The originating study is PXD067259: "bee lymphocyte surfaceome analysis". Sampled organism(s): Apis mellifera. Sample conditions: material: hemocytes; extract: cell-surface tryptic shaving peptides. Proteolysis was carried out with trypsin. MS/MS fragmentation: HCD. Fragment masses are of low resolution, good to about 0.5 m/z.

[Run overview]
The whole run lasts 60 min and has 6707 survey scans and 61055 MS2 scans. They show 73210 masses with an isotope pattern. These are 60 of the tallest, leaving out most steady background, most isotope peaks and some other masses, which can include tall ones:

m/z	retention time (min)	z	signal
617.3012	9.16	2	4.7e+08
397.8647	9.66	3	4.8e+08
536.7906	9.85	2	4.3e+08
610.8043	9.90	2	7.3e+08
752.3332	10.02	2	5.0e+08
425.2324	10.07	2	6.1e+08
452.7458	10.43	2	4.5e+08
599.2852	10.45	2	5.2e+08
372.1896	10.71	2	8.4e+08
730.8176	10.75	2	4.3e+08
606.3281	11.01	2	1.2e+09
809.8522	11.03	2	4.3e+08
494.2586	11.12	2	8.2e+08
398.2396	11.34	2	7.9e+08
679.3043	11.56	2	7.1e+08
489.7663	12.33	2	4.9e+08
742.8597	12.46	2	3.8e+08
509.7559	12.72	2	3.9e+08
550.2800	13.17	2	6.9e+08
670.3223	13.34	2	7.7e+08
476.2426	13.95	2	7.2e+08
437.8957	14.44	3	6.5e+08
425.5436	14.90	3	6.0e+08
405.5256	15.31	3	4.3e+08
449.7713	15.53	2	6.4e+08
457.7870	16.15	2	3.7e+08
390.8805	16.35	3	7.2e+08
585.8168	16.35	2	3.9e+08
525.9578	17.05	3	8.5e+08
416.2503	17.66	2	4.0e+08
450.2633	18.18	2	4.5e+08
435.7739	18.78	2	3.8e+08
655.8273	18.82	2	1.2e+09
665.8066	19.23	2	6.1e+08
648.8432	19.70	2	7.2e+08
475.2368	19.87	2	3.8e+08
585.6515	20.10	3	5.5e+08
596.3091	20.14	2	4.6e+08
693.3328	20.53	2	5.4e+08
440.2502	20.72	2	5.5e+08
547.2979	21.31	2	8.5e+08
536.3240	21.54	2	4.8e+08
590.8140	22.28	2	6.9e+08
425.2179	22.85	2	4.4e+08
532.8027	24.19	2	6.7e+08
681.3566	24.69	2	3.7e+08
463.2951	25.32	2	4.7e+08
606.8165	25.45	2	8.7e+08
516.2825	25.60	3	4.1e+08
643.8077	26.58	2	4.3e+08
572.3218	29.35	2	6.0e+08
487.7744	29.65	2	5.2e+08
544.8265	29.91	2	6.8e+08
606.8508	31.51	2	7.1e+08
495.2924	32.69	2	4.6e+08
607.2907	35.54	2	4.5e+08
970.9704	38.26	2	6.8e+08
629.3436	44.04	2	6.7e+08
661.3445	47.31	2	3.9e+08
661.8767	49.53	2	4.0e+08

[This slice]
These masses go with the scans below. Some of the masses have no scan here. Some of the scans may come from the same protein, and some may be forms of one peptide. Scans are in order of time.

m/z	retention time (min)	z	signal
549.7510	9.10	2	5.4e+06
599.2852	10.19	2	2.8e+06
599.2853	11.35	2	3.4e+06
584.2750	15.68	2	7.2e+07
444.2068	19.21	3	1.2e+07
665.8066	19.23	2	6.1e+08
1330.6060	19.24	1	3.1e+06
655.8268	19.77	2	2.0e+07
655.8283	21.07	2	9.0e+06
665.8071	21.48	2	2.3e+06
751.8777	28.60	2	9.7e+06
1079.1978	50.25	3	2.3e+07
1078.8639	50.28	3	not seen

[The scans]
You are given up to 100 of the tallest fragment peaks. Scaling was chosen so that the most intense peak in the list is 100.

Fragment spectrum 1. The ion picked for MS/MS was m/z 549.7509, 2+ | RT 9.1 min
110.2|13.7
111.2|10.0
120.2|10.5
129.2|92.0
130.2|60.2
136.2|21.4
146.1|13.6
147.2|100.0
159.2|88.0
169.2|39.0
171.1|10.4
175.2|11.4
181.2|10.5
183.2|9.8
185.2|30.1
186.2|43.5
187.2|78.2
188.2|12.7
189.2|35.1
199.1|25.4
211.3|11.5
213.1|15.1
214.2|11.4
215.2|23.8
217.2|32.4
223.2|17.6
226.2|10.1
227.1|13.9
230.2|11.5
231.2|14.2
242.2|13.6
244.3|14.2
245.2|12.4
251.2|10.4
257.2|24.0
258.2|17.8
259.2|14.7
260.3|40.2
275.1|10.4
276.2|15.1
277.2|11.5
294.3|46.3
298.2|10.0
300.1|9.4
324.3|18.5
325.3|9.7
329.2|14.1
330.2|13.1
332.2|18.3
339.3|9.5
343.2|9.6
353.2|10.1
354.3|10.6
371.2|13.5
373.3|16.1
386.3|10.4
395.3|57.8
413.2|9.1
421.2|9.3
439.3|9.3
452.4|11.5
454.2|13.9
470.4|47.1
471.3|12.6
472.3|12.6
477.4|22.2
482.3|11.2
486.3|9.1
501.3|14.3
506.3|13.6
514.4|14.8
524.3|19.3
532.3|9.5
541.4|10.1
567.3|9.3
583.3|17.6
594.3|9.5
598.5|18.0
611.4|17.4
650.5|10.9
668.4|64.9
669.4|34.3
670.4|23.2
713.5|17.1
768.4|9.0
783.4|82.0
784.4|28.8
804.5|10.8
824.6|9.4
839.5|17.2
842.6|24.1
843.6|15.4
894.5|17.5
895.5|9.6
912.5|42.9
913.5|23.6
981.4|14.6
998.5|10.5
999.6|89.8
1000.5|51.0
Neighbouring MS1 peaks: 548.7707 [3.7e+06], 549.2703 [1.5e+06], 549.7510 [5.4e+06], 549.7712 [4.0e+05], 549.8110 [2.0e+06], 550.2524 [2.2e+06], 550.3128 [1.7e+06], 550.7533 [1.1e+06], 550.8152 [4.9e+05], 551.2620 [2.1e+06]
Best hit: VSEDGSETFK - very high, 99%
Peak annotations:
120.2 immonium F
129.2 y1-H2O+
147.2 y1+
159.2 a2+
169.2 b2-H2O+
187.2 b2+
276.2 y2-H2O+
294.3 y2+
298.2 b3-H2O+
395.3 y3+
413.2 b4-H2O+
524.3 y4+
611.4 y5+
668.4 y6+
669.4 y6+ isotope
783.4 y7+
784.4 y7+ isotope
894.5 y8-H2O+
912.5 y8+
913.5 y8+ isotope
981.4 y9-H2O+
999.6 y9+
1000.5 y9+ isotope

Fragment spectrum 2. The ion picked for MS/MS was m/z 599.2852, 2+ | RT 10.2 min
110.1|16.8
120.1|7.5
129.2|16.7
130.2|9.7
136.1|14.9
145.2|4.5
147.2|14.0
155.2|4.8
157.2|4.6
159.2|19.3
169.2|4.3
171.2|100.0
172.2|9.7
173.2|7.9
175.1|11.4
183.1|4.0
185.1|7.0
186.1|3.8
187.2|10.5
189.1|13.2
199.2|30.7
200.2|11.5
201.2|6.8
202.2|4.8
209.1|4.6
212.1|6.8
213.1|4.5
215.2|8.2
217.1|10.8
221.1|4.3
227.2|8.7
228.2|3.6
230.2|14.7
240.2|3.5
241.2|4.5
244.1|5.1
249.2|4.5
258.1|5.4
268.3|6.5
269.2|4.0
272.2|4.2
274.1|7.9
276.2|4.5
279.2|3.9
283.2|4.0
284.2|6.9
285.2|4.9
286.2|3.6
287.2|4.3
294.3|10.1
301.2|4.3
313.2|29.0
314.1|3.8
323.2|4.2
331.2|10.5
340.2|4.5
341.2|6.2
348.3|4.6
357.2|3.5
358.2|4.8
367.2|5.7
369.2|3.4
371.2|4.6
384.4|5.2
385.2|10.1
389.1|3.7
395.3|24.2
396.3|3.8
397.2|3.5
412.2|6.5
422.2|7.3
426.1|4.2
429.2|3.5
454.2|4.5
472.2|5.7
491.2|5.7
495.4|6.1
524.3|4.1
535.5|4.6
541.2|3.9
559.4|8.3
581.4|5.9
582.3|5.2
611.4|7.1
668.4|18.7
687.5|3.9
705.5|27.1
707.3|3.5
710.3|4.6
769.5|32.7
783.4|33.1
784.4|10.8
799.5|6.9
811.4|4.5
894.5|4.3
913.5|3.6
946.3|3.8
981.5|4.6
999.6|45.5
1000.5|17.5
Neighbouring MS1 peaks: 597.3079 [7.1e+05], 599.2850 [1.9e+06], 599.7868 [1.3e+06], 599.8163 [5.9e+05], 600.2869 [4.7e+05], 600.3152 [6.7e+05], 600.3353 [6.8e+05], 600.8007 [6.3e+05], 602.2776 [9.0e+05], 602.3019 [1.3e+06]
Compared with scan 1, the neutral mass is about 99.07 Da heavier. Shared peaks include that scan's y1+, y2+, y3+, y4+, y5+, y6+, y7+ and y9+. Moved by the same mass: that scan's b2+ to 286.2 (b3+ here).
Best hit: VVSEDGSETFK - very high, 99%
Peak annotations:
120.1 immonium F
129.2 y1-H2O+
147.2 y1+
171.2 a2+
199.2 b2+
268.3 b3-H2O+
276.2 y2-H2O+
286.2 b3+
294.3 y2+
395.3 y3+
396.3 y3+ isotope
524.3 y4+
611.4 y5+
668.4 y6+
783.4 y7+
784.4 y7+ isotope
894.5 y8-H2O+
981.5 y9-H2O+
999.6 y9+
1000.5 y9+ isotope

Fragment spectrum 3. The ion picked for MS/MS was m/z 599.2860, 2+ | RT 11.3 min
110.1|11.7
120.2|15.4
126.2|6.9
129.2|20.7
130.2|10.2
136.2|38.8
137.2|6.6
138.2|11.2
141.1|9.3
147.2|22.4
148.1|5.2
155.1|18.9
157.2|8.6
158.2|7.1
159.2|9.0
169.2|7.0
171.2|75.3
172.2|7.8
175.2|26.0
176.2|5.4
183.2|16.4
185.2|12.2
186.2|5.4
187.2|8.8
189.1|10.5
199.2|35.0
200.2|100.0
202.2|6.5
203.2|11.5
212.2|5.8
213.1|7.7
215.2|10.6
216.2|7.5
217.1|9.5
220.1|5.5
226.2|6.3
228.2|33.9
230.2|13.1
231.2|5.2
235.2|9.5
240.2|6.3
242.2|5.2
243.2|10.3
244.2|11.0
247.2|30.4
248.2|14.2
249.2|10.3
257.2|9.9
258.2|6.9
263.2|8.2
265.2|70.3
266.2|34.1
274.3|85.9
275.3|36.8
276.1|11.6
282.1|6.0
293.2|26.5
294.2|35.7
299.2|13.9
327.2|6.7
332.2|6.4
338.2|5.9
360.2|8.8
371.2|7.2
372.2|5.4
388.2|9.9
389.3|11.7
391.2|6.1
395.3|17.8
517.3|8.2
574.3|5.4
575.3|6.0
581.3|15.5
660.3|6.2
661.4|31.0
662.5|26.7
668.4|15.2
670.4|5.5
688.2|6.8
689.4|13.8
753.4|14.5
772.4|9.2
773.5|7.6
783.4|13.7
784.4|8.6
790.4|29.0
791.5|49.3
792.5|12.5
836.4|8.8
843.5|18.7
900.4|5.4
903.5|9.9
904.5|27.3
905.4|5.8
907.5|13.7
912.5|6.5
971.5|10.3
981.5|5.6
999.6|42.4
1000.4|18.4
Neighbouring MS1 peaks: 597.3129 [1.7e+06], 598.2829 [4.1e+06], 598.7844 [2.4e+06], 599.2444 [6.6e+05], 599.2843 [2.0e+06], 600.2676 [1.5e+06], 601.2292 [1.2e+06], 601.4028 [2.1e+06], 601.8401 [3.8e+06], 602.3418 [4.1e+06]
Same precursor as scan 2. Recurring here: scan 2's b2+, y1+, y2+, y3+, y6+, y7+ and y9+.
Best hit: VVSEDGSETFK - very high, 99%
Peak annotations:
120.2 immonium F
129.2 y1-H2O+
147.2 y1+
171.2 a2+
199.2 b2+
294.2 y2+
395.3 y3+
668.4 y6+
783.4 y7+
784.4 y7+ isotope
904.5 b9+
905.4 b9+ isotope
912.5 y8+
981.5 y9-H2O+
999.6 y9+
1000.4 y9+ isotope

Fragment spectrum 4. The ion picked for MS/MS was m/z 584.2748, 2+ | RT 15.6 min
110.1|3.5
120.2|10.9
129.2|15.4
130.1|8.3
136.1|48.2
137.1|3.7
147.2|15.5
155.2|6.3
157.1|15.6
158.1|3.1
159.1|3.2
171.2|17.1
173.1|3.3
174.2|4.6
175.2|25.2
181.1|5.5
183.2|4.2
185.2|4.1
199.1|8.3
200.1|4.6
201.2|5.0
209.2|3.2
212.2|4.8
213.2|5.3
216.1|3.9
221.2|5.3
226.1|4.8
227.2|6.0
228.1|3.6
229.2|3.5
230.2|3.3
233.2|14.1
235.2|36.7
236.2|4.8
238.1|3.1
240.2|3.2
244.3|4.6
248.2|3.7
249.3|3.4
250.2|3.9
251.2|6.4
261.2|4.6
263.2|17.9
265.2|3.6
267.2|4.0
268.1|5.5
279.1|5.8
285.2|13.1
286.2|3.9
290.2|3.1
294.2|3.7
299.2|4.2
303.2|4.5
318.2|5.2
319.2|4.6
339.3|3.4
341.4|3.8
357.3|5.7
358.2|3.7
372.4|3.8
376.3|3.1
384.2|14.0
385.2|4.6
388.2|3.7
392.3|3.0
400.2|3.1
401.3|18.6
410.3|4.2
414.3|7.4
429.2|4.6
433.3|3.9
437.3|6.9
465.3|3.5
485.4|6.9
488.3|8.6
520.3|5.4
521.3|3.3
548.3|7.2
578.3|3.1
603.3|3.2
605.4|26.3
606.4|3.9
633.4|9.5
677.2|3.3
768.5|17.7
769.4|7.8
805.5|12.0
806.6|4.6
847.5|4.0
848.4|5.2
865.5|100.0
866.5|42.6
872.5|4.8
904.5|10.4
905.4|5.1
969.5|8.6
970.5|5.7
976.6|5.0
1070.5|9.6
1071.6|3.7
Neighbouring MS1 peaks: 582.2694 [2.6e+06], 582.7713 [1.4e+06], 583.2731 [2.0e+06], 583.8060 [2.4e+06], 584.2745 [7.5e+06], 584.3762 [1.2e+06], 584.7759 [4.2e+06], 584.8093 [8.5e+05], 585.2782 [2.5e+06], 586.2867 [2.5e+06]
Best hit: SSQPYGFPER - very high, 99%
Peak annotations:
120.2 immonium F
136.1 immonium Y
147.2 a2+
157.1 b2-H2O+
175.2 b2+ or y1+
285.2 b3-H2O+
303.2 b3+
384.2 y3-NH3+
385.2 y3-NH3+ isotope
400.2 b4+
401.3 y3+
488.3 y8-H2O++
548.3 y4+
603.3 b6-NH3+
605.4 y5+
606.4 y5+ isotope
768.5 y6+
769.4 y6+ isotope
848.4 y7-NH3+
865.5 y7+
866.5 y7+ isotope

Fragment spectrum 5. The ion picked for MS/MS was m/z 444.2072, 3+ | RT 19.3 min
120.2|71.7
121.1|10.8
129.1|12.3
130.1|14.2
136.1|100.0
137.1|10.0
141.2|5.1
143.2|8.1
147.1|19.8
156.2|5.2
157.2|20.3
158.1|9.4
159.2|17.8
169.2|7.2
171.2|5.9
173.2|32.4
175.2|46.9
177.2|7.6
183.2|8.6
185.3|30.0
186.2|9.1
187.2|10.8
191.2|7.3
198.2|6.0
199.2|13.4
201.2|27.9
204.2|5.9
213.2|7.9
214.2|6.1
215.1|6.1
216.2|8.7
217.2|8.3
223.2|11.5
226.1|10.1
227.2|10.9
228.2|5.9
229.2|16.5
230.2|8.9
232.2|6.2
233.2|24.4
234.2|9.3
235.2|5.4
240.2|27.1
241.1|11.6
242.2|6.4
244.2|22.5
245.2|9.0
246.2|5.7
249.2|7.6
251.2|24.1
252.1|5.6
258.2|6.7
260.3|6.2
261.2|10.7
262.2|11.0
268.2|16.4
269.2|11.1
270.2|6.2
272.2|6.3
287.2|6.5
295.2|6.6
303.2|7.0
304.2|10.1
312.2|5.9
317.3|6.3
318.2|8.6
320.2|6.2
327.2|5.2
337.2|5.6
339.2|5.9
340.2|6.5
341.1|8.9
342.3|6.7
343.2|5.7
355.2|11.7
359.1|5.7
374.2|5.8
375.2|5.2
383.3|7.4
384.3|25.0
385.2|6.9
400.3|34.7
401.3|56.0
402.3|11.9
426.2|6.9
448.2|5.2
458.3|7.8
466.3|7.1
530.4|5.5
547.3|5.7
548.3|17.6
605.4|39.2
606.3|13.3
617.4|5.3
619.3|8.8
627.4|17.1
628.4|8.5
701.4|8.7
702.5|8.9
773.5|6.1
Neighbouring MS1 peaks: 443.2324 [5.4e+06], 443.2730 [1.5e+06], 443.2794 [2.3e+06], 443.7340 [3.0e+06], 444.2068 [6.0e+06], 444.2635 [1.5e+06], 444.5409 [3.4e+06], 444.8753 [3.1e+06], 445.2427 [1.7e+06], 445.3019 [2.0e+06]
Compared with scan 4, the neutral mass is about 163.06 Da heavier. Shared peaks include that scan's y3+, y4+ and y5+. Moved by the same mass: scan 4's b3+ to 466.3 (b4+ here).
Best hit: YSSQPYGFPER - very high, 99%
Peak annotations:
120.2 immonium F
136.1 immonium Y
157.2 y1-H2O+
175.2 y1+
201.2 y3++
223.2 a2+
233.2 b2-H2O+
251.2 b2+
287.2 y2-NH3+
303.2 y5++
304.2 y2+
320.2 b3-H2O+
384.3 y3-NH3+
385.2 y3-NH3+ isotope
401.3 y3+
402.3 y3+ isotope
448.2 b4-H2O+
466.3 b4+
530.4 y4-H2O+
548.3 y4+
605.4 y5+
606.3 y5+ isotope

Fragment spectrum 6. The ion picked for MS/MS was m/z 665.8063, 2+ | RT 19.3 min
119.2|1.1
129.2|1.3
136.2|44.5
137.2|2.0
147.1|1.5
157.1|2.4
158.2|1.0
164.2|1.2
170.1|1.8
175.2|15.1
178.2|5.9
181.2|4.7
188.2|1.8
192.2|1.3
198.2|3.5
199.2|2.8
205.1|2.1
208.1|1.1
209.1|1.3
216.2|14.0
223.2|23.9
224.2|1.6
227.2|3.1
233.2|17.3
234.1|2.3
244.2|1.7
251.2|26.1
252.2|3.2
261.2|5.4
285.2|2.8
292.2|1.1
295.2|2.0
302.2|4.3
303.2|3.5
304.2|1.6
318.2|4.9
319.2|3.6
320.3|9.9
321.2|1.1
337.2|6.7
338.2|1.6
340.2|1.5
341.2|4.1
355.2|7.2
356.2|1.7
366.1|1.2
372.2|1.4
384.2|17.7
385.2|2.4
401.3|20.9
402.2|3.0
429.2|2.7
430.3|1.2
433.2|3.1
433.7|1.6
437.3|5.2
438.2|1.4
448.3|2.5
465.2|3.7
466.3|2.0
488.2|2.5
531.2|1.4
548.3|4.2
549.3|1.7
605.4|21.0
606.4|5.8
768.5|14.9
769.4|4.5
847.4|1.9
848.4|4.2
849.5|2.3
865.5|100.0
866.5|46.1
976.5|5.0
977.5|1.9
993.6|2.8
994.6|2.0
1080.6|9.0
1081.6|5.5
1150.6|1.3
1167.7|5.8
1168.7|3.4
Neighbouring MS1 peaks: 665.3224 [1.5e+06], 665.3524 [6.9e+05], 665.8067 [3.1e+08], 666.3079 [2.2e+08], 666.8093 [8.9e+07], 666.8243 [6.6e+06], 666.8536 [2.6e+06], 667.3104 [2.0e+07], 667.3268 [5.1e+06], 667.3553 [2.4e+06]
The same neutral mass as scan 5, at another charge and at about the same time. Recurring here: scan 5's b2+, b4+, y1+, y3+, y4+ and y5+.
Best hit: YSSQPYGFPER - very high, 99%
Peak annotations:
157.1 y1-H2O+
175.2 y1+
223.2 a2+
233.2 b2-H2O+
251.2 b2+
320.3 b3-H2O+
384.2 y3-NH3+
385.2 y3-NH3+ isotope
401.3 y3+
402.2 y3+ isotope
448.3 b4-H2O+
466.3 b4+
548.3 y4+
549.3 y4+ isotope
605.4 y5+
606.4 y5+ isotope
768.5 y6+
769.4 y6+ isotope
848.4 y7-NH3+
849.5 y7-NH3+ isotope
865.5 y7+
866.5 y7+ isotope
976.5 y8-NH3+
977.5 y8-NH3+ isotope
993.6 y8+
994.6 y8+ isotope
1080.6 y9+
1081.6 y9+ isotope
1167.7 y10+
1168.7 y10+ isotope

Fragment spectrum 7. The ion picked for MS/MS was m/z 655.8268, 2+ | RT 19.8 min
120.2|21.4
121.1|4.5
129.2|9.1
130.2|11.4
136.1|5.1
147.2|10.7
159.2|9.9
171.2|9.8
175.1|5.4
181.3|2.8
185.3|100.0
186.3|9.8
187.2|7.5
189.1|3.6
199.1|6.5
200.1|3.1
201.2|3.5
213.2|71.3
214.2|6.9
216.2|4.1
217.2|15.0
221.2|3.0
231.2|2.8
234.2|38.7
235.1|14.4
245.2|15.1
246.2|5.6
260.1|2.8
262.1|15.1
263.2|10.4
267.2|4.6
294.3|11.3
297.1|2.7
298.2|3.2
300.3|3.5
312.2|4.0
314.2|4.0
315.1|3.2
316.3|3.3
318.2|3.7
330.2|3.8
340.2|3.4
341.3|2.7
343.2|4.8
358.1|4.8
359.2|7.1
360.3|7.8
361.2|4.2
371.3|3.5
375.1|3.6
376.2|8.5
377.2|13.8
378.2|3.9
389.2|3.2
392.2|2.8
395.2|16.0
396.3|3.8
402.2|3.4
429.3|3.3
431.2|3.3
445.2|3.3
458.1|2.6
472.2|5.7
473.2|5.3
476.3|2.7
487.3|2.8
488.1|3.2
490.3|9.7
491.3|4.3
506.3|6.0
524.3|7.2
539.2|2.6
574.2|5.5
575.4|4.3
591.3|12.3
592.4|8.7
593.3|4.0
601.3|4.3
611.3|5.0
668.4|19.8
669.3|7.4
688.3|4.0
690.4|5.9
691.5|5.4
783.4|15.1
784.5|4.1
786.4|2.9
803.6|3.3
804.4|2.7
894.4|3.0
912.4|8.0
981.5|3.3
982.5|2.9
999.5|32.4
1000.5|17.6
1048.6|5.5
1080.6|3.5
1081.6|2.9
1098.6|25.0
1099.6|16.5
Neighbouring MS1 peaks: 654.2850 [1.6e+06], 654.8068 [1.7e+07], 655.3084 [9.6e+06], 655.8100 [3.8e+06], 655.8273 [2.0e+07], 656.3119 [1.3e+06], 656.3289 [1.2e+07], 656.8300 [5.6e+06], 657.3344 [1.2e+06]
Compared with scan 3, the neutral mass is about 113.08 Da heavier. Recurring here: scan 3's y1+, y3+, y6+, y7+, y8+ and y9+. Shifted by that mass: that scan's b2+ to 312.2 (b3+ here).
Best hit: LVVSEDGSETFK - very high, 99%
Peak annotations:
120.2 immonium F
129.2 y1-H2O+
130.2 y1-NH3+
147.2 y1+
185.3 a2+
213.2 b2+
294.3 y2+ or b3-H2O+
312.2 b3+
371.3 a4+
395.2 y3+
396.3 y3+ isotope
524.3 y4+
611.3 y5+
668.4 y6+
669.3 y6+ isotope
783.4 y7+
784.5 y7+ isotope
894.4 y8-H2O+
912.4 y8+
981.5 y9-H2O+
999.5 y9+
1000.5 y9+ isotope
1080.6 y10-H2O+
1098.6 y10+
1099.6 y10+ isotope

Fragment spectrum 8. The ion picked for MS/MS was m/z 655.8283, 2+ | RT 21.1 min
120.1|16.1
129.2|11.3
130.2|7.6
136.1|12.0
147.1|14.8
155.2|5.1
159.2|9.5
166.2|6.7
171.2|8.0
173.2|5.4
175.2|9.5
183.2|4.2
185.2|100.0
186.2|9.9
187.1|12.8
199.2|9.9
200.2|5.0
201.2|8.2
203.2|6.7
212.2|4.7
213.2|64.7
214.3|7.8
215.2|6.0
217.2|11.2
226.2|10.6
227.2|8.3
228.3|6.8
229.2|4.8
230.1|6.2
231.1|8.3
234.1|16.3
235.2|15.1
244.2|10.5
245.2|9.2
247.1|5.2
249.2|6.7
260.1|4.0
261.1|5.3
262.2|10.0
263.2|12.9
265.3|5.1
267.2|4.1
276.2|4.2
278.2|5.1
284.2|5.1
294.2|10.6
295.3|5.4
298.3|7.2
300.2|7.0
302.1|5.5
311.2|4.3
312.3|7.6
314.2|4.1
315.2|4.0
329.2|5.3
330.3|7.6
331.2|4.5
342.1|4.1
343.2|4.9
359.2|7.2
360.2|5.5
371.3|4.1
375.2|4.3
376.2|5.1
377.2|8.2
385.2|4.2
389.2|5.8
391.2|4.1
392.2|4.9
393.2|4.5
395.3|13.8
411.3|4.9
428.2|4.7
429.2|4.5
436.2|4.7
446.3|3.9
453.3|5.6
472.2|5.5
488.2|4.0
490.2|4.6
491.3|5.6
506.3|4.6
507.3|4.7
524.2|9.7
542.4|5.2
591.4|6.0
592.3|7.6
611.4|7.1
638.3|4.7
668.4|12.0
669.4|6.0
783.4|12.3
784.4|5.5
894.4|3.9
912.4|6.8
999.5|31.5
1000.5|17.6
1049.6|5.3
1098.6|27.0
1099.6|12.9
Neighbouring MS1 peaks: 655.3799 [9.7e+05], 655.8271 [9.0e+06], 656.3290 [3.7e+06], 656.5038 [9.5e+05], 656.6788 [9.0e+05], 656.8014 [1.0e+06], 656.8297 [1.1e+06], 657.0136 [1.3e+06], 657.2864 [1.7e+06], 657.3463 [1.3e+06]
The same precursor as scan 7. Shared peaks include scan 7's y3+, y4+, y5+, y6+, y7+, y8+, y9+ and y10+.
Best hit: LVVSEDGSETFK - very high, 99%
Peak annotations:
120.1 immonium F
129.2 y1-H2O+
147.1 y1+
185.2 a2+
213.2 b2+
276.2 y2-H2O+
284.2 a3+
294.2 y2+ or b3-H2O+
312.3 b3+
371.3 a4+
377.2 y3-H2O+
395.3 y3+
506.3 y4-H2O+
507.3 y4-NH3+
524.2 y4+
611.4 y5+
668.4 y6+
669.4 y6+ isotope
783.4 y7+
784.4 y7+ isotope
894.4 y8-H2O+
912.4 y8+
999.5 y9+
1000.5 y9+ isotope
1098.6 y10+
1099.6 y10+ isotope

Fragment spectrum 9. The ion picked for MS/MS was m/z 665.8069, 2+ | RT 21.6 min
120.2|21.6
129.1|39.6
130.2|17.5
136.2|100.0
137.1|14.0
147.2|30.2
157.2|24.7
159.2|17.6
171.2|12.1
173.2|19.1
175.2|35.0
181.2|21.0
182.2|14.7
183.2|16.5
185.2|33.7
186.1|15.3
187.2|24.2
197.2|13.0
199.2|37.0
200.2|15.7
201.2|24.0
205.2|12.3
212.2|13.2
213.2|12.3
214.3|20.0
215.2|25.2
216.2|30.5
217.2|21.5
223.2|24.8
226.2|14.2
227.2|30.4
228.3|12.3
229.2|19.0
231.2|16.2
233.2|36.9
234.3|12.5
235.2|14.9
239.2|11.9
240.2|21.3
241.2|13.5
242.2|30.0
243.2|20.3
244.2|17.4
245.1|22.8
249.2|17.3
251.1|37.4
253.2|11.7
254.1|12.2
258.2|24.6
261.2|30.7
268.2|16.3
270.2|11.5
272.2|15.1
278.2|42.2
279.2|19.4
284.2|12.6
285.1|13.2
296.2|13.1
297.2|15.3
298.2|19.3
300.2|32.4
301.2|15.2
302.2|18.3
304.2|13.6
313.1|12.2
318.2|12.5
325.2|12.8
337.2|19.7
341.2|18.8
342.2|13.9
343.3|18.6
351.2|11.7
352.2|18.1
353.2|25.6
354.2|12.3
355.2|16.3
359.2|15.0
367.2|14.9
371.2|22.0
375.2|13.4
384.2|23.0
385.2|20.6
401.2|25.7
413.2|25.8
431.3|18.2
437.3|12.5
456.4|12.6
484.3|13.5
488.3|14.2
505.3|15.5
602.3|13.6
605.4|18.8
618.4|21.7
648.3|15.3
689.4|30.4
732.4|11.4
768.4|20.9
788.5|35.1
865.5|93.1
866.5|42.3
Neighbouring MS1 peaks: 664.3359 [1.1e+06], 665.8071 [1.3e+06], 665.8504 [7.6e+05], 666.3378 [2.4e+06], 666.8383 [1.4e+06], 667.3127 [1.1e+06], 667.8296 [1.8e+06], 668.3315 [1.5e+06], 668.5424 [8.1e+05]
The same neutral mass as scan 5, in a different charge state, but 2 min later. Shared peaks include scan 5's b2+, y1+, y2+, y3+ and y5+.
Best hit: YSSQPYGFPER - very high, 99%
Peak annotations:
120.2 immonium F
157.2 y1-H2O+
175.2 y1+
223.2 a2+
233.2 b2-H2O+
251.1 b2+
304.2 y2+
401.2 y3+
605.4 y5+
768.4 y6+
865.5 y7+
866.5 y7+ isotope

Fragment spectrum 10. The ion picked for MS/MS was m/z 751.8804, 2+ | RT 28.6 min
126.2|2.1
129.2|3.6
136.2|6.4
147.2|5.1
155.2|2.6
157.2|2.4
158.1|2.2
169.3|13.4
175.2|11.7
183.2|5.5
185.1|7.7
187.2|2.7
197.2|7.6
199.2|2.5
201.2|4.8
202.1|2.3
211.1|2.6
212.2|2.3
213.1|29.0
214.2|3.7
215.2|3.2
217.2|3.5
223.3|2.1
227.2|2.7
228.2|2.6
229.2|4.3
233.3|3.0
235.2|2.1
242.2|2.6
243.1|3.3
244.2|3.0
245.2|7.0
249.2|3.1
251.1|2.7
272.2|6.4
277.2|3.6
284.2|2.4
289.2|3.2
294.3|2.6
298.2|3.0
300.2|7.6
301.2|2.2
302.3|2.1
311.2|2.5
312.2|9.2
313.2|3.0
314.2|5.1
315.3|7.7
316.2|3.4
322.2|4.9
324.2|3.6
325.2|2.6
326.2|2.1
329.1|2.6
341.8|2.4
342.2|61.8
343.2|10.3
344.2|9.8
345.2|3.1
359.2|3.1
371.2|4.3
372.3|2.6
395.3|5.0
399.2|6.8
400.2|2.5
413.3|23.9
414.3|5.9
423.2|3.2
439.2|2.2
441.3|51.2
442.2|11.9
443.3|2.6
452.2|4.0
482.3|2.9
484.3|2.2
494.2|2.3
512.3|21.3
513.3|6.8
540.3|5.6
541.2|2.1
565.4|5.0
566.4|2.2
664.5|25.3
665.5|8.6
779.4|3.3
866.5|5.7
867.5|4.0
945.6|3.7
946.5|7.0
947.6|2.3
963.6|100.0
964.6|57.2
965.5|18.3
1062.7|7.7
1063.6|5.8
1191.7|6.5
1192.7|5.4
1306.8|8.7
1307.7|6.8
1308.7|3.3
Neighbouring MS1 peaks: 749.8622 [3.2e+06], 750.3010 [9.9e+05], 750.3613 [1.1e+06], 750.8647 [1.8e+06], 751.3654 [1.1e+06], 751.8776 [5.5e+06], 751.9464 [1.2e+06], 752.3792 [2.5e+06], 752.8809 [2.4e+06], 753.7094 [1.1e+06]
Best hit: VPDEVPSDVLYNR - very high, 99%
Peak annotations:
136.2 immonium Y
157.2 y1-H2O+
169.3 a2+
175.2 y1+
197.2 b2+
272.2 y2-NH3+
284.2 a3+
289.2 y2+
294.3 b3-H2O+
312.2 b3+
413.3 a4+
441.3 b4+
442.2 b4+ isotope
512.3 a5+
540.3 b5+
541.2 b5+ isotope
565.4 y4+
566.4 y4+ isotope
664.5 y5+
665.5 y5+ isotope
779.4 y6+
866.5 y7+
867.5 y7+ isotope
945.6 y8-H2O+
946.5 y8-NH3+
947.6 y8-NH3+ isotope
963.6 y8+
964.6 y8+ isotope
1062.7 y9+
1063.6 y9+ isotope
1191.7 y10+
1192.7 y10+ isotope
1306.8 y11+
1307.7 y11+ isotope

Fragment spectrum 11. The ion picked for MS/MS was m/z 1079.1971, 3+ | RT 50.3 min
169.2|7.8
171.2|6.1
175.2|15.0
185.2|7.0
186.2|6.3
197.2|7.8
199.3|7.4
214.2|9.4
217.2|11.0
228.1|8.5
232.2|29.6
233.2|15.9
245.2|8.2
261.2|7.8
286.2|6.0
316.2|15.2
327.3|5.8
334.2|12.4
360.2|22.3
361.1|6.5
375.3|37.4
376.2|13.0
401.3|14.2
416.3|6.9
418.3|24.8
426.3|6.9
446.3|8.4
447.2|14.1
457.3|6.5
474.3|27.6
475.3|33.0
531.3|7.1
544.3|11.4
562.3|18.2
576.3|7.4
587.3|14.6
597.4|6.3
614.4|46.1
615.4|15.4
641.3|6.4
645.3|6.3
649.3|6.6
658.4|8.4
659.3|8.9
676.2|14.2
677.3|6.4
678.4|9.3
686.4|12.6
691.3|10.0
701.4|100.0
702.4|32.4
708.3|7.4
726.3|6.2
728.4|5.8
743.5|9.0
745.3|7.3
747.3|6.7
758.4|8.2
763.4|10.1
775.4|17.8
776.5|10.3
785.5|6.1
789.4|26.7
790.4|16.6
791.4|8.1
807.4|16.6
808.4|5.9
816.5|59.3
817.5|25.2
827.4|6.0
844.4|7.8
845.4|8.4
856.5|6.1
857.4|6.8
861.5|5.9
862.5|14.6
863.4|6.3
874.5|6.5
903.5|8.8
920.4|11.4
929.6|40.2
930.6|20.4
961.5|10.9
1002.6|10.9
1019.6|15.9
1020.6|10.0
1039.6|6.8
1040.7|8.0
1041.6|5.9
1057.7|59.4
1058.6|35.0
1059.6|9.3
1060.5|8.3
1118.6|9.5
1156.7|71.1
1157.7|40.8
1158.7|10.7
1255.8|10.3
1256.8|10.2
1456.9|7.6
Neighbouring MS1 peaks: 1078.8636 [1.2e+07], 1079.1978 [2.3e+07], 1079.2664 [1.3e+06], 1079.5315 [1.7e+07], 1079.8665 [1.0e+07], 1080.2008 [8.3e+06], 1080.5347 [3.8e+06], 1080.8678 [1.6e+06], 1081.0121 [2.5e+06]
Best hit: EGM[Oxidation]PYNVLVVVSPFDDSNVVQIDSPVWGR picked at isotope +1 - high, 95%
Peak annotations:
169.2 b2-H2O+
175.2 y1+
214.2 y2-H2O+
232.2 y2+
316.2 b3-H2O+
334.2 b3+
401.3 y3-NH3+
418.3 y3+
576.3 b5-H2O+
597.4 y5-NH3+
614.4 y5+
615.4 y5+ isotope
691.3 b6-NH3+
701.4 y6+
702.4 y6+ isotope
708.3 b6+
789.4 b7-H2O+
807.4 b7+
808.4 b7+ isotope
816.5 y7+
817.5 y7+ isotope
903.5 b8-NH3+
920.4 b8+
929.6 y8+
930.6 y8+ isotope
1002.6 b9-NH3+
1019.6 b9+
1020.6 b9+ isotope
1057.7 y9+
1058.6 y9+ isotope
1118.6 b10+
1156.7 y10+
1157.7 y10+ isotope
1255.8 y11+
1256.8 y11+ isotope
1456.9 y13+

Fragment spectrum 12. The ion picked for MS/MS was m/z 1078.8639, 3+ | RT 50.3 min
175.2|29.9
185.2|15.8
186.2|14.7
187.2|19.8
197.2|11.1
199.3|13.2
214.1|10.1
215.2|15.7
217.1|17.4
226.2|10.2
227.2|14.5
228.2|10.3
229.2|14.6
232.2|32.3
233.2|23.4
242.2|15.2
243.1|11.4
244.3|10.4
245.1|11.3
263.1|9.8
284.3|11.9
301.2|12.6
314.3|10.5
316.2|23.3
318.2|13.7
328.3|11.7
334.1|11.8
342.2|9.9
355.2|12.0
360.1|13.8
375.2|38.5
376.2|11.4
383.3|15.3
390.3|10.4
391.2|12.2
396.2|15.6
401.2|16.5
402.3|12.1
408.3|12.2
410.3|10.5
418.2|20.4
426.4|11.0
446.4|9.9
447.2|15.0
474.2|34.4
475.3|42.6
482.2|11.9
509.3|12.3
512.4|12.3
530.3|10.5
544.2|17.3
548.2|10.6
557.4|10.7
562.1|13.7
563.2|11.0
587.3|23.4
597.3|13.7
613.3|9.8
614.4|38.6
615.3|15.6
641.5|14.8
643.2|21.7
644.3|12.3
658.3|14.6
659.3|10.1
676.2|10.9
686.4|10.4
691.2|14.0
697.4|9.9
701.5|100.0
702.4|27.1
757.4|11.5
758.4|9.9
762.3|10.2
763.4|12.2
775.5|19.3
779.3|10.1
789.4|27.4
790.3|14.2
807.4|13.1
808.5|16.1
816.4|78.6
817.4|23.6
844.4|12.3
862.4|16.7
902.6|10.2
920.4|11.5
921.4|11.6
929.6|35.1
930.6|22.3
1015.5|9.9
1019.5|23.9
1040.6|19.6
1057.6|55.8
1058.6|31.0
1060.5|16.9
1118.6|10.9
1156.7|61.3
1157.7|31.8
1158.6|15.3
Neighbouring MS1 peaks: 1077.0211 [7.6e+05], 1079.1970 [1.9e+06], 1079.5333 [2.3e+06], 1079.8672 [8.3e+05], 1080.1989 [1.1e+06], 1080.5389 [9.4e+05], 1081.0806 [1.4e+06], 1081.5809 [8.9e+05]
Best hit: EGM[Oxidation]PYNVLVVVSPFDDSNVVQIDSPVWGR - very high, 99%
Peak annotations:
175.2 y1+
187.2 b2+
215.2 y2-NH3+
232.2 y2+
316.2 b3-H2O+
334.1 b3+
401.2 y3-NH3+
418.2 y3+
614.4 y5+
615.3 y5+ isotope
701.5 y6+
702.4 y6+ isotope
789.4 b7-H2O+
807.4 b7+
816.4 y7+
817.4 y7+ isotope
920.4 b8+
929.6 y8+
930.6 y8+ isotope
1019.5 b9+
1057.6 y9+
1058.6 y9+ isotope
1118.6 b10+
1156.7 y10+
1157.7 y10+ isotope

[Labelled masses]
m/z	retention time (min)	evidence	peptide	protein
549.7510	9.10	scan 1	VSEDGSETFK	Hex70b
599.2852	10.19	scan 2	VVSEDGSETFK	Hex70b
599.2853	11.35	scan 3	VVSEDGSETFK	Hex70b
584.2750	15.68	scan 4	SSQPYGFPER	Hex70b
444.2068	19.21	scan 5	YSSQPYGFPER	Hex70b
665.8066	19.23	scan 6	YSSQPYGFPER	Hex70b
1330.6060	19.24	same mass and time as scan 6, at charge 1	YSSQPYGFPER	Hex70b
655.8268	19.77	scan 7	LVVSEDGSETFK	Hex70b
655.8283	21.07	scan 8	LVVSEDGSETFK	Hex70b
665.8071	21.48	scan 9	YSSQPYGFPER	Hex70b
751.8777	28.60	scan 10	VPDEVPSDVLYNR	Hex70b
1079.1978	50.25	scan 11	EGM[Oxidation]PYNVLVVVSPFDDSNVVQIDSPVWGR picked at isotope +1	Hex70b
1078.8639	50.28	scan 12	EGM[Oxidation]PYNVLVVVSPFDDSNVVQIDSPVWGR	Hex70b

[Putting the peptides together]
- Scans 1, 2, 3, 4, 5, 6, 7, 8, 9, 10, 11 and 12: 7 peptides of Hexamerin 70b (Hex70b, Q6J4Q1). These scans cover residues 566-601 and 610-638 of its 683 residues.